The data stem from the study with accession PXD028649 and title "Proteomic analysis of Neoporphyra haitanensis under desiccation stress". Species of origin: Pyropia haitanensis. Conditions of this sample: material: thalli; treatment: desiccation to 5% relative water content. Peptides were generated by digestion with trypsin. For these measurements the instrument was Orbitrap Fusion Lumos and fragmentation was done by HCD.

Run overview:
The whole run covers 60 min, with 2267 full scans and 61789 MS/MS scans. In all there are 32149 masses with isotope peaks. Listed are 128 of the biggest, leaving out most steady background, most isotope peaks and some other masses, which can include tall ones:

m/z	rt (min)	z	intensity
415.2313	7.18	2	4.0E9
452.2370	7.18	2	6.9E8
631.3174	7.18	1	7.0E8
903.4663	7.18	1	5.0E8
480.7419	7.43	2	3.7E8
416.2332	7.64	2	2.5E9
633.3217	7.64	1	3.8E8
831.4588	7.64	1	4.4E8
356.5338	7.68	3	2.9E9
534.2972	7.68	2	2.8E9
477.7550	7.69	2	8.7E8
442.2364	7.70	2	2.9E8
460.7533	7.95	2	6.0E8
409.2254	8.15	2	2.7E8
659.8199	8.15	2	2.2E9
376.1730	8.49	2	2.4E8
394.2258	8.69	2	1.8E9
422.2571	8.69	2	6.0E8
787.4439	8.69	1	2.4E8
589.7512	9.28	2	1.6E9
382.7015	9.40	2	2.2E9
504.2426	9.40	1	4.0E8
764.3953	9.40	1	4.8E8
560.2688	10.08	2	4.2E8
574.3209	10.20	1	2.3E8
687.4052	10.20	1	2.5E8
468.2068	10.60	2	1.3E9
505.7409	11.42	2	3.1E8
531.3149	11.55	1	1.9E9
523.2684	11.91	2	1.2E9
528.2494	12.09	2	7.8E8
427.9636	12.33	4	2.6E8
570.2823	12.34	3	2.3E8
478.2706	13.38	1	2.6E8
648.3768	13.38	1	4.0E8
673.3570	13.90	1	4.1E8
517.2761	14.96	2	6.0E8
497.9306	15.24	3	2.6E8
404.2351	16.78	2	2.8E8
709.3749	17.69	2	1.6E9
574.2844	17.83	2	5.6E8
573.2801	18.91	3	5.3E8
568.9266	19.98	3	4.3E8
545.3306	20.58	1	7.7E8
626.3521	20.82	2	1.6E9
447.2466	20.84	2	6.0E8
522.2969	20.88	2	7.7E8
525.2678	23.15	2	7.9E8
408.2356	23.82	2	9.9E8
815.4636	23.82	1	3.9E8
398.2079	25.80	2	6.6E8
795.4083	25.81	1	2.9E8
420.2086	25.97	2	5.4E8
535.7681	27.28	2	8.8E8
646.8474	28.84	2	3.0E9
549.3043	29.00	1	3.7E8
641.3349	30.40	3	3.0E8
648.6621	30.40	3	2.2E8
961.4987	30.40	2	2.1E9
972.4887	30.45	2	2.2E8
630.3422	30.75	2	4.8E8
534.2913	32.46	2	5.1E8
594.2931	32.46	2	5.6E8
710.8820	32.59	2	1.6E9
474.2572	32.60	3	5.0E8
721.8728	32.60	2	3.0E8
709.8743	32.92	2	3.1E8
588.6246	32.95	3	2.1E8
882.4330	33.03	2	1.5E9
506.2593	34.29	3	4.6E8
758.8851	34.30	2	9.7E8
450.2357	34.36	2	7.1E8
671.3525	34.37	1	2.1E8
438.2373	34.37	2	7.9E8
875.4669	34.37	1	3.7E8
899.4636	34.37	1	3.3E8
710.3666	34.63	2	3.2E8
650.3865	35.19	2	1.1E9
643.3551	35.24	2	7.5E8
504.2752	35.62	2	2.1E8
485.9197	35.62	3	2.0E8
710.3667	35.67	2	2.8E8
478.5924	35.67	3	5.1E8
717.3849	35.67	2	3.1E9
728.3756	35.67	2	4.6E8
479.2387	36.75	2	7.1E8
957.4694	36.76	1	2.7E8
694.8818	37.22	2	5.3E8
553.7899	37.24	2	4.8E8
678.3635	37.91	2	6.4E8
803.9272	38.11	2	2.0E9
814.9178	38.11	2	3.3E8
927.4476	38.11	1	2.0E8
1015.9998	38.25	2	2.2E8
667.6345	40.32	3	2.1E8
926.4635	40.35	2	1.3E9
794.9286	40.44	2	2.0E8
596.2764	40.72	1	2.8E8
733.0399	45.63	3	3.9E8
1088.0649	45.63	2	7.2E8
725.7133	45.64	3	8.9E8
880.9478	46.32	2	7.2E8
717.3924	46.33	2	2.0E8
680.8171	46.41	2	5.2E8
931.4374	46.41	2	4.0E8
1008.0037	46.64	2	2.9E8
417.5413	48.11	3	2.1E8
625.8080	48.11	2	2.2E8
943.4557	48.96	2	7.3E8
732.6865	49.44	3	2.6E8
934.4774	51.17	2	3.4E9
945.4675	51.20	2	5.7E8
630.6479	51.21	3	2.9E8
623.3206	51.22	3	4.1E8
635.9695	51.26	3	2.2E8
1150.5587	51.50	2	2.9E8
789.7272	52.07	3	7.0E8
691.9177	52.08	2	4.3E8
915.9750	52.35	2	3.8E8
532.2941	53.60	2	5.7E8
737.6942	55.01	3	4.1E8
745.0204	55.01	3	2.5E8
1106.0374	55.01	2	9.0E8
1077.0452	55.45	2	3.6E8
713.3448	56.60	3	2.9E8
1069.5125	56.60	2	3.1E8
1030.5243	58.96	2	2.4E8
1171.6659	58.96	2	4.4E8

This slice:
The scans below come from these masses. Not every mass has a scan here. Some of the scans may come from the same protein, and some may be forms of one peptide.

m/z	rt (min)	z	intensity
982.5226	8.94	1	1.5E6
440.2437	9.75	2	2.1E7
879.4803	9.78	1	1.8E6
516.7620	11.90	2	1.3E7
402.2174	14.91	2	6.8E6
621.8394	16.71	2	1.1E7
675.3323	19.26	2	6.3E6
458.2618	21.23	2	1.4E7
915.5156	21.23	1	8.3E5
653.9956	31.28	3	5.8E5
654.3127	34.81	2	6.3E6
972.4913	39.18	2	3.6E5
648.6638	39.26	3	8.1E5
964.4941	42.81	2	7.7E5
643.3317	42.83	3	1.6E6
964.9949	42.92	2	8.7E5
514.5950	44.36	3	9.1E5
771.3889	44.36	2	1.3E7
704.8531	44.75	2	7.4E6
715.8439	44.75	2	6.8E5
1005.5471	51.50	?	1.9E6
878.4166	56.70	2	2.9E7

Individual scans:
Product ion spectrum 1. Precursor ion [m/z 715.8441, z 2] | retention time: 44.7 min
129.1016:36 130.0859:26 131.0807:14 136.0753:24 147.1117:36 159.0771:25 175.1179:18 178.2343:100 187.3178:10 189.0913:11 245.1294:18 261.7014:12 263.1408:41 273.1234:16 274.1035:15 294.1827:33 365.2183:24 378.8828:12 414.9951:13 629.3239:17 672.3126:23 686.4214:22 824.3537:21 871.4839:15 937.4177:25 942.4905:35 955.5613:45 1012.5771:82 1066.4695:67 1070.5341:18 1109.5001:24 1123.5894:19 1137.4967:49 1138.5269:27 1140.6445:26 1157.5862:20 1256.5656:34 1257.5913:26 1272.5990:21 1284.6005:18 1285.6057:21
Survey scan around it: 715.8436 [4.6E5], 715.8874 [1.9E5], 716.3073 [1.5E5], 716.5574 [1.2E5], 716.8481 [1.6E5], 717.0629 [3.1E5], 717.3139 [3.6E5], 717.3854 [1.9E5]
Assignments:
- y(1)-H2O, 129.1016
- y(1)-NH3, 130.0859
- a(2), 131.0807
- y(1), 147.1117
- b(2), 159.0771
- b(3), 274.1035
- y(2), 294.1827
- y(3), 365.2183
- b(8), 824.3537
- b(9), 937.4177
- y(8), 942.4905
- b(10), 1066.4695
- y(9), 1070.5341
- b(11), 1137.4967
- y(10), 1157.5862
- y(11), 1272.5990
Best hit: SADSQAEILEAFK + a sodium ion in place of a proton (+21.982 Da) (site open)
Match probability: 0.90

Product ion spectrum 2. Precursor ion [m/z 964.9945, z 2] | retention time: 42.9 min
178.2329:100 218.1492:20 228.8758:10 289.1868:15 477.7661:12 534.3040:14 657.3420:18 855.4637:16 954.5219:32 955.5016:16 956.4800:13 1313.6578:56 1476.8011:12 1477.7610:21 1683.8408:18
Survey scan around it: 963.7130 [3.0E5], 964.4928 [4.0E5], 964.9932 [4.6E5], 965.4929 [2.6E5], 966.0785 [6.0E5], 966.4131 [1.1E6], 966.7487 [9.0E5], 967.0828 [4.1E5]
Assignments:
- y(2), 218.1492
- y(3), 289.1868
- b(9)++, 477.7661
- b(10)++, 534.3040
- b(12)++, 657.3420
- b(8), 855.4637
- b(9), 954.5219
- p-H2O++, 955.5016
- b(12), 1313.6578
Best hit: VMRPATAQVLMDYYAAK as its M+1 isotope
Match probability: 0.90

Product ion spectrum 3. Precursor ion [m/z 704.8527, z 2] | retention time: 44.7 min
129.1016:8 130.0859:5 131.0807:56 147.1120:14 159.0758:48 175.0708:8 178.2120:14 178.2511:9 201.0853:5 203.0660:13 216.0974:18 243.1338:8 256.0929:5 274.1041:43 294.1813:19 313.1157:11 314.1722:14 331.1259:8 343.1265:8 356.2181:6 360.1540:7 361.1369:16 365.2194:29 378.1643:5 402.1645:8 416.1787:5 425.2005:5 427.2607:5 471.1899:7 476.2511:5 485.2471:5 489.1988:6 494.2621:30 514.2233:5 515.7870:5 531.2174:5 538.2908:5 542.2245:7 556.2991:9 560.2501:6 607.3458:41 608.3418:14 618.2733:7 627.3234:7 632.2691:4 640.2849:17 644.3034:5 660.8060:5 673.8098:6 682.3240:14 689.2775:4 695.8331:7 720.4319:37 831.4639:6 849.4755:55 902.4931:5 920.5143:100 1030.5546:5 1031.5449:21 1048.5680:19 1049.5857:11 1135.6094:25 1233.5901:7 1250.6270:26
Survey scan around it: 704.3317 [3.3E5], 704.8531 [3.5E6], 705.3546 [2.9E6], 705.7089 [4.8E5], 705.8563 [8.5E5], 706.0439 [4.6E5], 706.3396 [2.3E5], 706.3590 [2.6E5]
Compared with scan 1, this peptide measures about 21.98 Da lighter. Recurring here: that scan's b(2), b(3), y(1), y(2) and y(3). Shifted by that mass: scan 1's y(8) to 920.5143, y(9) to 1048.5680, y(10) to 1135.6094, y(11) to 1250.6270.
Assignments:
- y(1)-H2O, 129.1016
- y(1)-NH3, 130.0859
- a(2), 131.0807
- y(1), 147.1120
- b(2), 159.0758
- int(DS-CO), 175.0708
- int(DS), 203.0660
- int(SQ), 216.0974
- int(EI), 243.1338
- b(3)-H2O, 256.0929
- b(3), 274.1041
- y(2), 294.1813
- int(DSQ-H2O), 313.1157
- int(AEI), 314.1722
- int(DSQ), 331.1259
- b(4)-H2O, 343.1265
- int(EIL), 356.2181
- b(4), 361.1369
- y(3), 365.2194
- int(ADSQ), 402.1645
- int(SQAE), 416.1787
- b(5)-H2O, 471.1899
- y(4)-H2O, 476.2511
- b(5), 489.1988
- y(4), 494.2621
- y(9)-H2O++, 515.7870
- b(6)-H2O, 542.2245
- y(5), 607.3458
- b(7), 689.2775
- y(6), 720.4319
- y(7)-H2O, 831.4639
- y(7), 849.4755
- y(8)-H2O, 902.4931
- y(8), 920.5143
- y(9)-H2O, 1030.5546
- y(9)-NH3, 1031.5449
- y(9), 1048.5680
- y(10), 1135.6094
- y(11)-NH3, 1233.5901
- y(11), 1250.6270
Best hit: SADSQAEILEAFK
Match probability: 0.99

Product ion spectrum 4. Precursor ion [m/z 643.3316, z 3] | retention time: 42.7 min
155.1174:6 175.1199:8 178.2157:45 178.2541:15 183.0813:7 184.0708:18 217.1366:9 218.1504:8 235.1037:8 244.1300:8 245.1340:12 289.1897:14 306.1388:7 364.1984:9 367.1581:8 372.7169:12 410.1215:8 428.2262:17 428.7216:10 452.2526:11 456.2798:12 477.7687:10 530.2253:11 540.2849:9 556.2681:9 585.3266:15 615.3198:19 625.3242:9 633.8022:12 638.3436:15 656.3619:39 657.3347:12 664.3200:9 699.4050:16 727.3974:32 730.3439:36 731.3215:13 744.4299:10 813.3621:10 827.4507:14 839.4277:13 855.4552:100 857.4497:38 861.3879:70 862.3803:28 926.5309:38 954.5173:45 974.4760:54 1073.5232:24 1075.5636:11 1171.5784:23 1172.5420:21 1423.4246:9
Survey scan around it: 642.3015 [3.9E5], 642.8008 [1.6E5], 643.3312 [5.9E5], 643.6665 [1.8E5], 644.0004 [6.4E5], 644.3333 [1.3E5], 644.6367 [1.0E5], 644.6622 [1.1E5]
Assignments:
- int(LM-CO), 217.1366
- y(2), 218.1504
- int(ATA), 244.1300
- int(LM), 245.1340
- y(3), 289.1897
- b(7)++, 364.1984
- b(8)++, 428.2262
- y(4), 452.2526
- b(9)++, 477.7687
- y(5), 615.3198
- b(6)-H2O, 638.3436
- b(6), 656.3619
- b(12)++, 657.3347
- a(7), 699.4050
- b(7), 727.3974
- y(6), 730.3439
- b(8), 855.4552
- y(7), 861.3879
- a(9), 926.5309
- b(9), 954.5173
- y(8), 974.4760
- y(9), 1073.5232
Best hit: VMRPATAQVLMDYYAAK
Match probability: 0.99

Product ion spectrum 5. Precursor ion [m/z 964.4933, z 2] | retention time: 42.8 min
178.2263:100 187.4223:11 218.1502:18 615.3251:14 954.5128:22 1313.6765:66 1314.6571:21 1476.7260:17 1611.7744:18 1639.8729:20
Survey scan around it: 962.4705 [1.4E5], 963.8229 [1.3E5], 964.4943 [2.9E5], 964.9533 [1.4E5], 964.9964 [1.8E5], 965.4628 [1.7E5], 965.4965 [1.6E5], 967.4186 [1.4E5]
Same neutral mass as scan 4, in a different charge state and at about the same time. Recurring here: scan 4's b(9), y(2) and y(5).
Assignments:
- y(2), 218.1502
- y(5), 615.3251
- b(9), 954.5128
- b(12), 1313.6765
- b(13), 1476.7260
Best hit: VMRPATAQVLMDYYAAK
Match probability: 0.90

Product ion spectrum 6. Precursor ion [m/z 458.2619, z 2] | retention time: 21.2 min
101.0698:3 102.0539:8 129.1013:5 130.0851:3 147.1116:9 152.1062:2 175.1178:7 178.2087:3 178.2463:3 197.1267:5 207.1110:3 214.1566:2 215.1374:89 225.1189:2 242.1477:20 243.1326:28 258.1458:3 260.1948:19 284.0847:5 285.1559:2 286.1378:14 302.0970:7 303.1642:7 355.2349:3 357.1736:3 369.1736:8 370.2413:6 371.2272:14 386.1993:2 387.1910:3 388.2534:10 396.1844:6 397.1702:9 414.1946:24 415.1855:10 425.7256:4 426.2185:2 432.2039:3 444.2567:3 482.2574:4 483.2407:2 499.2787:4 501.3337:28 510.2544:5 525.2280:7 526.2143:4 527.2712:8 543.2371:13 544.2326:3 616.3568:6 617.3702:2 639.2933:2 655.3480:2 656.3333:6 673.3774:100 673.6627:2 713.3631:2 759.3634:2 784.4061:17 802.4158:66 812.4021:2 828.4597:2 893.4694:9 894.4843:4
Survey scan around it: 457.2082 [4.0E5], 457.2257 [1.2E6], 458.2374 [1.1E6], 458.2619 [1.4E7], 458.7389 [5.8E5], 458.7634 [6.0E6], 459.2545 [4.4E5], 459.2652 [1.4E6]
Assignments:
- Imm-Q, 101.0698
- Imm-E, 102.0539
- y(1)-H2O, 129.1013
- y(1)-NH3, 130.0851
- y(1), 147.1116
- a(2), 215.1374
- b(2)-H2O, 225.1189
- int(LQ), 242.1477
- b(2), 243.1326
- y(2), 260.1948
- int(EGD-H2O), 284.0847
- int(GDL), 286.1378
- int(EGD), 302.0970
- int(DLQ), 357.1736
- y(3)-H2O, 370.2413
- y(3)-NH3, 371.2272
- y(3), 388.2534
- b(4)-H2O, 397.1702
- int(GDLQ), 414.1946
- b(4), 415.1855
- y(4), 501.3337
- b(5)-H2O, 510.2544
- y(5), 616.3568
- b(6)-NH3, 639.2933
- b(6), 656.3333
- y(6), 673.3774
- y(7)-H2O, 784.4061
- y(7), 802.4158
Best hit: LEGDLQIK
Match probability: 0.99

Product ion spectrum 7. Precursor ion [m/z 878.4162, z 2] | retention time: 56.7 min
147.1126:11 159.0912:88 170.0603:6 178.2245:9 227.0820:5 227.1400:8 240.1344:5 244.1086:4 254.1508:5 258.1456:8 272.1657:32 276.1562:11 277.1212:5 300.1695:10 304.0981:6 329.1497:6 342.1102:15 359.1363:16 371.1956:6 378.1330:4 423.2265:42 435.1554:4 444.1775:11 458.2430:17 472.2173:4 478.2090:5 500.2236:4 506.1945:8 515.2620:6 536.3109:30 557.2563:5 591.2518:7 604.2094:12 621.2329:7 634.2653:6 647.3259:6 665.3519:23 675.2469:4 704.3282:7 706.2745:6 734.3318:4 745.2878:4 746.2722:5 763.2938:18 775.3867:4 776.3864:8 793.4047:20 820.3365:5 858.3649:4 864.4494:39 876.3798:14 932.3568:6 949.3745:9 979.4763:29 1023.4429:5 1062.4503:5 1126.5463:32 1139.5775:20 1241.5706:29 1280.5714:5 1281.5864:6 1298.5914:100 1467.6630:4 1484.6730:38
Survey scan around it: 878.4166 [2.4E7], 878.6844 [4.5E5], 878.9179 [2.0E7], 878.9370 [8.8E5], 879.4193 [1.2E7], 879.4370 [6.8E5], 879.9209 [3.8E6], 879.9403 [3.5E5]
Assignments:
- y(1), 147.1126
- Imm-W, 159.0912
- int(WG), 244.1086
- b(3)-H2O, 254.1508
- y(2)-H2O, 258.1456
- y(2), 276.1562
- int(FE), 277.1212
- int(IW), 300.1695
- int(WGD), 359.1363
- int(QEI), 371.1956
- int(DFD), 378.1330
- y(3), 423.2265
- int(GDFD), 435.1554
- b(4), 458.2430
- int(IWGD), 472.2173
- b(5), 515.2620
- y(4), 536.3109
- y(5), 665.3519
- y(12)-NH3++, 734.3318
- y(6)-NH3, 776.3864
- y(6), 793.4047
- y(7), 864.4494
- y(8), 979.4763
- y(9), 1126.5463
- y(10), 1241.5706
- y(11)-H2O, 1280.5714
- y(11), 1298.5914
- y(12), 1484.6730
Best hit: SAIWGDFDAQEIFEK
Match probability: 0.99

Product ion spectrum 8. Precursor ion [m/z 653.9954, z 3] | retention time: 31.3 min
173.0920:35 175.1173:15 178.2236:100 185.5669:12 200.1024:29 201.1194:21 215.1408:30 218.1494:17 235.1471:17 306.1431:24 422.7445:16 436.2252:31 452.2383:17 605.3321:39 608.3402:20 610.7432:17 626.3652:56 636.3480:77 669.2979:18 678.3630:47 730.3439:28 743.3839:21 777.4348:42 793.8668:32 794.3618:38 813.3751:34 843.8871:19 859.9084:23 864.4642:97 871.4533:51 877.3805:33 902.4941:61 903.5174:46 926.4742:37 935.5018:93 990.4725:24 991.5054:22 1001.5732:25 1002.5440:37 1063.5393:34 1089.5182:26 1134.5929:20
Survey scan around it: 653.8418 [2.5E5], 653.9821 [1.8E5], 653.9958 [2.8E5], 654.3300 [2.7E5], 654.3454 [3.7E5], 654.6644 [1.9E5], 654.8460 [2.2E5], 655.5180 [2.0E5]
Assignments:
- y(2)-NH3, 201.1194
- y(2), 218.1494
- b(8)++, 436.2252
- y(6), 730.3439
- b(7), 743.3839
- y(7)-CH4SO, 813.3751
- b(8), 871.4533
- y(7), 877.3805
- y(8), 990.4725
- y(9), 1089.5182
Best hit: VM[Oxidation]RPATAQVLM[Oxidation]DYYAAK
Match probability: 0.90

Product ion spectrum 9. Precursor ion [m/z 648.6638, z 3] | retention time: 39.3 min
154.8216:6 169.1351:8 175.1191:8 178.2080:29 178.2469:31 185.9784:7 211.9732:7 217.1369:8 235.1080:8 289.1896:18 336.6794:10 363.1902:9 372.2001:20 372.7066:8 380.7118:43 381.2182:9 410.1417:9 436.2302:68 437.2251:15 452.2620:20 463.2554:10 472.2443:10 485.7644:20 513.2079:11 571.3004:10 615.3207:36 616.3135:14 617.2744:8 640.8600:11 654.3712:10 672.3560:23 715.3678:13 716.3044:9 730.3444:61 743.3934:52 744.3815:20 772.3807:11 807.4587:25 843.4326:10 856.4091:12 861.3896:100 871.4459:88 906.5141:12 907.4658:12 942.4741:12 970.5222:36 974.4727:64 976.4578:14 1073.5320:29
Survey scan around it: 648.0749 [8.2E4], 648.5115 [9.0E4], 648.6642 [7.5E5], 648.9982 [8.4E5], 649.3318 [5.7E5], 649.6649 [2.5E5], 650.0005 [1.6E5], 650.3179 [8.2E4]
Compared with scan 8, the neutral mass is about 15.99 Da lighter. The peaks in common include that scan's b(7), b(8), b(8)++ and y(6). Shifted by that mass: that scan's y(7) to 861.3896, y(8) to 974.4727.
Assignments:
- int(YA), 235.1080
- y(3), 289.1896
- b(6)++, 336.6794
- b(7)++, 372.2001
- int(MDY), 410.1417
- b(8)++, 436.2302
- b(9)++, 485.7644
- y(5), 615.3207
- b(6), 672.3560
- y(6), 730.3444
- b(7), 743.3934
- b(8)-CH4SO, 807.4587
- y(7), 861.3896
- b(8), 871.4459
- b(9), 970.5222
- y(8), 974.4727
Best hit: VM[Oxidation]RPATAQVLMDYYAAK
Match probability: 0.99

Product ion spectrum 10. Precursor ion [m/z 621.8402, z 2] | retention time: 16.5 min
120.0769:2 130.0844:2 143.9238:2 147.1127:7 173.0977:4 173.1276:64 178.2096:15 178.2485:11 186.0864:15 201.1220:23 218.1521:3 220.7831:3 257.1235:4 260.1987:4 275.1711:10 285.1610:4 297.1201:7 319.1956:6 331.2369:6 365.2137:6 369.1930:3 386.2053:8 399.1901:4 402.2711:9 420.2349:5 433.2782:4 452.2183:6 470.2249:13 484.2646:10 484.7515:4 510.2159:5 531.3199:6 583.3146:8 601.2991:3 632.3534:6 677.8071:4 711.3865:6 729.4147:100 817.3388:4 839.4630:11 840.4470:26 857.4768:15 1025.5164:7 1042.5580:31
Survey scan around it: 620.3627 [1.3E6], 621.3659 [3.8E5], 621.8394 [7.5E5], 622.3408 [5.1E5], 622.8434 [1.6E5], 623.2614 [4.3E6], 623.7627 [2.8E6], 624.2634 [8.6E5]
Assignments:
- y(1)-NH3, 130.0844
- y(1), 147.1127
- a(2), 173.1276
- int(GQ), 186.0864
- b(2), 201.1220
- int(QQ), 257.1235
- y(2), 260.1987
- y(3), 331.2369
- y(7)++, 365.2137
- b(4), 386.2053
- int(PTEA), 399.1901
- y(4), 402.2711
- y(8)-H2O++, 420.2349
- int(PTEAA), 470.2249
- y(9)-H2O++, 484.2646
- y(9)-NH3++, 484.7515
- y(5), 531.3199
- int(PTEAAL), 583.3146
- y(6), 632.3534
- y(7), 729.4147
- y(8)-H2O, 839.4630
- y(8)-NH3, 840.4470
- y(8), 857.4768
- y(10)-NH3, 1025.5164
- y(10), 1042.5580
Best hit: SLGQQPTEAALK
Match probability: 0.99

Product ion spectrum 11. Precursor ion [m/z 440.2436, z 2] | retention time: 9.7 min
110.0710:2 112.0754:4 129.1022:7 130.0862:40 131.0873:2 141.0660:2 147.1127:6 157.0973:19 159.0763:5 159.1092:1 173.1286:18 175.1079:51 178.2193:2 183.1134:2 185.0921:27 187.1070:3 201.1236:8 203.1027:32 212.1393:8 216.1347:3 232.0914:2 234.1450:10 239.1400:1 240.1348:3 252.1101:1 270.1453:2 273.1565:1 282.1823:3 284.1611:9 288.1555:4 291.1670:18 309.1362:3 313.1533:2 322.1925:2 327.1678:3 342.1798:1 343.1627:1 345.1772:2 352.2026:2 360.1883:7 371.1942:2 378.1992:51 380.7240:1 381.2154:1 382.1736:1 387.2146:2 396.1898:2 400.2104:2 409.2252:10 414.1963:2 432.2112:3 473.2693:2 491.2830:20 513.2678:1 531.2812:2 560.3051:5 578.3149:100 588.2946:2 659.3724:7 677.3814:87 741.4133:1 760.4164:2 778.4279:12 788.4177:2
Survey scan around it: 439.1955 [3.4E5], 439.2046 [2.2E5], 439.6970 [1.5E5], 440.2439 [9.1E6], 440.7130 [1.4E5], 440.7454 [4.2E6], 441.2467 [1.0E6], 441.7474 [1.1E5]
Assignments:
- y(1)-H2O, 129.1022
- y(1)-NH3, 130.0862
- y(1), 147.1127
- int(TV-CO), 173.1286
- a(2), 175.1079
- int(TV-H2O), 183.1134
- b(2)-H2O, 185.0921
- int(VS), 187.1070
- int(TV), 201.1236
- b(2), 203.1027
- y(2)-H2O, 216.1347
- int(SGS), 232.0914
- y(2), 234.1450
- int(TVS-H2O), 270.1453
- y(3)-H2O, 273.1565
- b(3)-H2O, 284.1611
- int(TVS), 288.1555
- y(3), 291.1670
- int(SISG), 345.1772
- y(4)-H2O, 360.1883
- b(4)-H2O, 371.1942
- y(4), 378.1992
- y(5)-H2O, 473.2693
- y(5), 491.2830
- y(6)-H2O, 560.3051
- y(6), 578.3149
- y(7)-H2O, 659.3724
- y(7), 677.3814
- y(8)-H2O, 760.4164
- y(8), 778.4279
Best hit: TTVSISGSK
Match probability: 0.99

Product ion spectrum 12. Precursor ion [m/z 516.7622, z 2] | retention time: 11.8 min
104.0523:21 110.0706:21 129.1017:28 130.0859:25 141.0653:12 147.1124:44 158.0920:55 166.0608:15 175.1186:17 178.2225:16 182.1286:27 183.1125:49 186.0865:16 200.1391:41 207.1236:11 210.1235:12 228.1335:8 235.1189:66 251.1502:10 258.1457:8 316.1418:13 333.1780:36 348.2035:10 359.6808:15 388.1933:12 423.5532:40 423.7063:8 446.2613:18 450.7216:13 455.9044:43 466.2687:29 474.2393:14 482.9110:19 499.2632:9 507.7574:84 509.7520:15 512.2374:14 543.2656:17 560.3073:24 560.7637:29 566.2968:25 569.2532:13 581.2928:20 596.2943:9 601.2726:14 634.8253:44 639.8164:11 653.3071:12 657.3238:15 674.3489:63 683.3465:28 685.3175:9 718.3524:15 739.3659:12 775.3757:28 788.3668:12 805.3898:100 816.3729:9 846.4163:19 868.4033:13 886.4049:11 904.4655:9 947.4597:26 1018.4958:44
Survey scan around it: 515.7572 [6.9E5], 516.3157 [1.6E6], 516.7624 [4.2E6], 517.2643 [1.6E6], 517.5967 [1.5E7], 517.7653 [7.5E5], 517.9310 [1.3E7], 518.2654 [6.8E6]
Assignments:
- Imm-M, 104.0523
- y(1)-H2O, 129.1017
- y(1)-NH3, 130.0859
- y(1), 147.1124
- a(2), 200.1391
- b(2)-H2O, 210.1235
- b(2), 228.1335
- y(2)-H2O, 258.1457
- y(3), 333.1780
- y(4), 446.2613
- p-H2O++, 507.7574
- y(5), 560.3073
- b(5)-H2O, 569.2532
- y(6)-NH3, 657.3238
- y(6), 674.3489
- b(7)-H2O, 739.3659
- y(7)-NH3, 788.3668
- y(7), 805.3898
- b(8)-H2O, 868.4033
- b(8), 886.4049
- y(8), 904.4655
Best hit: QVMNNLGEK
Match probability: 0.99
Likely also present: NAPHLATAGHDYGVK, charge 3, m/z 517.60; its peaks: b(2) 186.0865, y(4) 466.2687, y(5) 581.2928, y(6) 718.3524, y(7) 775.3757, y(8) 846.4163, y(9) 947.4597, y(10) 1018.4958

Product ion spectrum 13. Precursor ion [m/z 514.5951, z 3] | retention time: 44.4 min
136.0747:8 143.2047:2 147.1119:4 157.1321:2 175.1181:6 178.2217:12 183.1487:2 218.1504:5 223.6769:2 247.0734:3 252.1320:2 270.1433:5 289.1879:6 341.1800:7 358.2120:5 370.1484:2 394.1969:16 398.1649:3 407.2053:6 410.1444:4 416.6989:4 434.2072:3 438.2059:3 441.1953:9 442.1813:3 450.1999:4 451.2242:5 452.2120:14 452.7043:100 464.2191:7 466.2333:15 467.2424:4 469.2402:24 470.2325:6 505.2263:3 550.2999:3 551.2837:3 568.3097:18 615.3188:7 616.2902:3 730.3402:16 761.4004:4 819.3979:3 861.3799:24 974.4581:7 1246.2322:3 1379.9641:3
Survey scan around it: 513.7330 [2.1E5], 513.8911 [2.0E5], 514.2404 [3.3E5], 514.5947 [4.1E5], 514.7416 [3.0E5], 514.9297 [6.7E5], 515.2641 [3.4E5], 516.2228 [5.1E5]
Against scan 5, this peptide measures about 386.21 Da lighter. Recurring here: scan 5's y(2) and y(5). Shifted by that mass: scan 5's b(9) to 568.3097 (b(6) here).
Assignments:
- Imm-Y, 136.0747
- y(1), 147.1119
- y(2), 218.1504
- b(3)-H2O, 252.1320
- b(3), 270.1433
- y(3), 289.1879
- b(4), 341.1800
- b(5)-H2O, 451.2242
- b(5)-NH3, 452.2120
- b(5), 469.2402
- b(6)-H2O, 550.2999
- b(6)-NH3, 551.2837
- b(6), 568.3097
- y(5), 615.3188
- y(6), 730.3402
- y(7), 861.3799
- y(8), 974.4581
Best hit: PATAQVLMDYYAAK
Match probability: 0.99

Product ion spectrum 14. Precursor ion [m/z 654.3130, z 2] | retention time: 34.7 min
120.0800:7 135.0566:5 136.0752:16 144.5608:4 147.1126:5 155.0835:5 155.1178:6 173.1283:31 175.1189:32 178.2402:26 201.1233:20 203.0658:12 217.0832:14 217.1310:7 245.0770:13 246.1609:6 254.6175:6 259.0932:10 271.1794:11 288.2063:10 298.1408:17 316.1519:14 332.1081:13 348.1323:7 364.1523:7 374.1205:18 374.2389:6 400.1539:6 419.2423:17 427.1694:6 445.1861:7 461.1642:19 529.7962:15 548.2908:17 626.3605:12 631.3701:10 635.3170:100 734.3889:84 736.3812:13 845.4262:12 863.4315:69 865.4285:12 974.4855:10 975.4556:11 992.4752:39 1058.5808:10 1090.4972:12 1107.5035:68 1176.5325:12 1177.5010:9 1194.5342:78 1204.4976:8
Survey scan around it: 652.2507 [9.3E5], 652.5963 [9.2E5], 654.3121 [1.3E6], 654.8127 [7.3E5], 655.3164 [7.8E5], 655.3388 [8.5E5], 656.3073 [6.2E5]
Assignments:
- a(2), 173.1283
- y(1), 175.1189
- b(2), 201.1233
- int(SD), 203.0658
- int(SE), 217.0832
- int(DE), 245.0770
- int(EE), 259.0932
- y(2)-NH3, 271.1794
- y(2), 288.2063
- b(3)-H2O, 298.1408
- b(3), 316.1519
- int(SDE), 332.1081
- int(DEE), 374.1205
- y(3), 419.2423
- b(4), 445.1861
- y(4), 548.2908
- y(5), 635.3170
- y(6), 734.3889
- y(7)-H2O, 845.4262
- y(7), 863.4315
- y(8)-NH3, 975.4556
- y(8), 992.4752
- y(9), 1107.5035
- y(10)-H2O, 1176.5325
- y(10)-NH3, 1177.5010
- y(10), 1194.5342
Best hit: LSDEEVSEMIR
Match probability: 0.99

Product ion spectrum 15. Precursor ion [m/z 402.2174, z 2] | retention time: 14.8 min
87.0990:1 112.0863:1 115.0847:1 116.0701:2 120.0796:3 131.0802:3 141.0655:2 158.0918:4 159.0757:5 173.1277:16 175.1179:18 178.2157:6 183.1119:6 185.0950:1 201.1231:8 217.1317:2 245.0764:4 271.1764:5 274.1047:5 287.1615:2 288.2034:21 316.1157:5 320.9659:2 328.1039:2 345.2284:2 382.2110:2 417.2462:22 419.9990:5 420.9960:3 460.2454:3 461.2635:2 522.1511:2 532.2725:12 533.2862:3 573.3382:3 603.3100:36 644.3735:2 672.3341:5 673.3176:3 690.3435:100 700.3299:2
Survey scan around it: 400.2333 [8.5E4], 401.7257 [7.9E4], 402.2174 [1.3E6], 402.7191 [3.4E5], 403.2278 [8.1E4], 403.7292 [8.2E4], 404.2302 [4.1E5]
Assignments:
- Imm-R-NH3, 112.0863
- int(SA-CO), 131.0802
- int(SA-H2O), 141.0655
- y(1)-NH3, 158.0918
- int(SA), 159.0757
- a(2), 173.1277
- y(1), 175.1179
- b(2)-H2O, 183.1119
- b(2), 201.1231
- int(DE), 245.0764
- y(2)-NH3, 271.1764
- int(SAD), 274.1047
- y(2), 288.2034
- int(ADE), 316.1157
- y(3), 417.2462
- y(4), 532.2725
- y(5), 603.3100
- y(6)-H2O, 672.3341
- y(6)-NH3, 673.3176
- y(6), 690.3435
Best hit: ISADELR
Match probability: 0.99

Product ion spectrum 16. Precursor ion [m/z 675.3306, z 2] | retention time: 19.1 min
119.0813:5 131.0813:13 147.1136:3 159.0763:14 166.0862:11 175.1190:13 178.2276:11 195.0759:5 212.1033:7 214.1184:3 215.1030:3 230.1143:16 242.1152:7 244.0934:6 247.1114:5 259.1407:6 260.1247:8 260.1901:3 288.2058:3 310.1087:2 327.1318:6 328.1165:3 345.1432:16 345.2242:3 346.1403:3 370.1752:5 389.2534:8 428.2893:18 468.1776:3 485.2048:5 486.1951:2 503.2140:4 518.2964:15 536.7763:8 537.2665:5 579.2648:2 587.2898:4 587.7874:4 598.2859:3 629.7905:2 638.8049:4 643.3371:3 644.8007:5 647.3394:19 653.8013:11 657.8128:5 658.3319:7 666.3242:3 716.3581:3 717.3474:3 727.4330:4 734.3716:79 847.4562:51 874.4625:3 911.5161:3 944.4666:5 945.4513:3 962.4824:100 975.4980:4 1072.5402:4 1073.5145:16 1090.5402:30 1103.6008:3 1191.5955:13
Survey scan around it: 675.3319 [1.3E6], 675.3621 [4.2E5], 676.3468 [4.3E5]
Assignments:
- a(2), 131.0813
- b(2), 159.0763
- y(1), 175.1190
- int(TQ-H2O), 212.1033
- int(TQ), 230.1143
- b(3)-H2O, 242.1152
- int(QD), 244.0934
- b(3), 260.1247
- y(2), 288.2058
- int(TQD-H2O), 327.1318
- int(TQD), 345.1432
- b(4)-H2O, 370.1752
- y(3), 389.2534
- b(5)-H2O, 485.2048
- b(5), 503.2140
- y(4), 518.2964
- y(9)-H2O++, 536.7763
- y(9)-NH3++, 537.2665
- y(10)-H2O++, 587.2898
- y(10)-NH3++, 587.7874
- b(6)-H2O, 598.2859
- y(5), 647.3394
- p-H2O++, 666.3242
- y(6)-H2O, 716.3581
- y(6)-NH3, 717.3474
- y(6), 734.3716
- y(7), 847.4562
- y(8)-H2O, 944.4666
- y(8)-NH3, 945.4513
- y(8), 962.4824
- y(9)-H2O, 1072.5402
- y(9)-NH3, 1073.5145
- y(9), 1090.5402
- y(10), 1191.5955
Best hit: SATQDLSEETIR
Match probability: 0.99

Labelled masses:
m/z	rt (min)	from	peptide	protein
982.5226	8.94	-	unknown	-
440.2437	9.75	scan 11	TTVSISGSK	atps
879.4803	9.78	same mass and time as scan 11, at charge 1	TTVSISGSK	atps
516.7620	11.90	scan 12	QVMNNLGEK	Uncharacterized protein (A0ACC3BR62)
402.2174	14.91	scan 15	ISADELR	Uncharacterized protein (A0ACC3BR62)
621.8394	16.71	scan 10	SLGQQPTEAALK	Uncharacterized protein (A0ACC3BR62)
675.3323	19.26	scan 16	SATQDLSEETIR	Uncharacterized protein (A0ACC3BR62)
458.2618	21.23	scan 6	LEGDLQIK	atps
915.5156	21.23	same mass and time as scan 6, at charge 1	LEGDLQIK	atps
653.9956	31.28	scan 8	VM[Oxidation]RPATAQVLM[Oxidation]DYYAAK	atps
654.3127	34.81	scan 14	LSDEEVSEMIR	Uncharacterized protein (A0ACC3BR62)
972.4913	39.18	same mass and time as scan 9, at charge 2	VM[Oxidation]RPATAQVLMDYYAAK	atps
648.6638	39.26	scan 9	VM[Oxidation]RPATAQVLMDYYAAK	atps
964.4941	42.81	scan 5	VMRPATAQVLMDYYAAK	atps
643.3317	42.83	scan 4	VMRPATAQVLMDYYAAK	atps
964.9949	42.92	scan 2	VMRPATAQVLMDYYAAK as its M+1 isotope	atps
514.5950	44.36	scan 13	PATAQVLMDYYAAK	atps
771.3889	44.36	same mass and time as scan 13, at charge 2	PATAQVLMDYYAAK	atps
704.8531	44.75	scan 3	SADSQAEILEAFK	Uncharacterized protein (A0ACC3BR62)
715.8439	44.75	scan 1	SADSQAEILEAFK with a sodium ion in place of a proton (+21.982 Da) (unlocalised)	Uncharacterized protein (A0ACC3BR62)
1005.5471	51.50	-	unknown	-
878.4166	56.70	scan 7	SAIWGDFDAQEIFEK	atps

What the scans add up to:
- Scans 1, 3, 10, 12, 14, 15 and 16: 6 peptides of Uncharacterized protein (I4F81_002976, A0ACC3BR62, Pyropia yezoensis). These scans cover residues 3-14, 42-53, 82-94 and 104-130 of its 151 residues.
- Scans 2, 4, 5, 6, 7, 8, 9, 11 and 13: 5 peptides of Sulfate adenylyltransferase (atps, Q60FC6, Pyropia yezoensis). These scans cover residues 327-349, 375-383 and 398-414 of its 420 residues.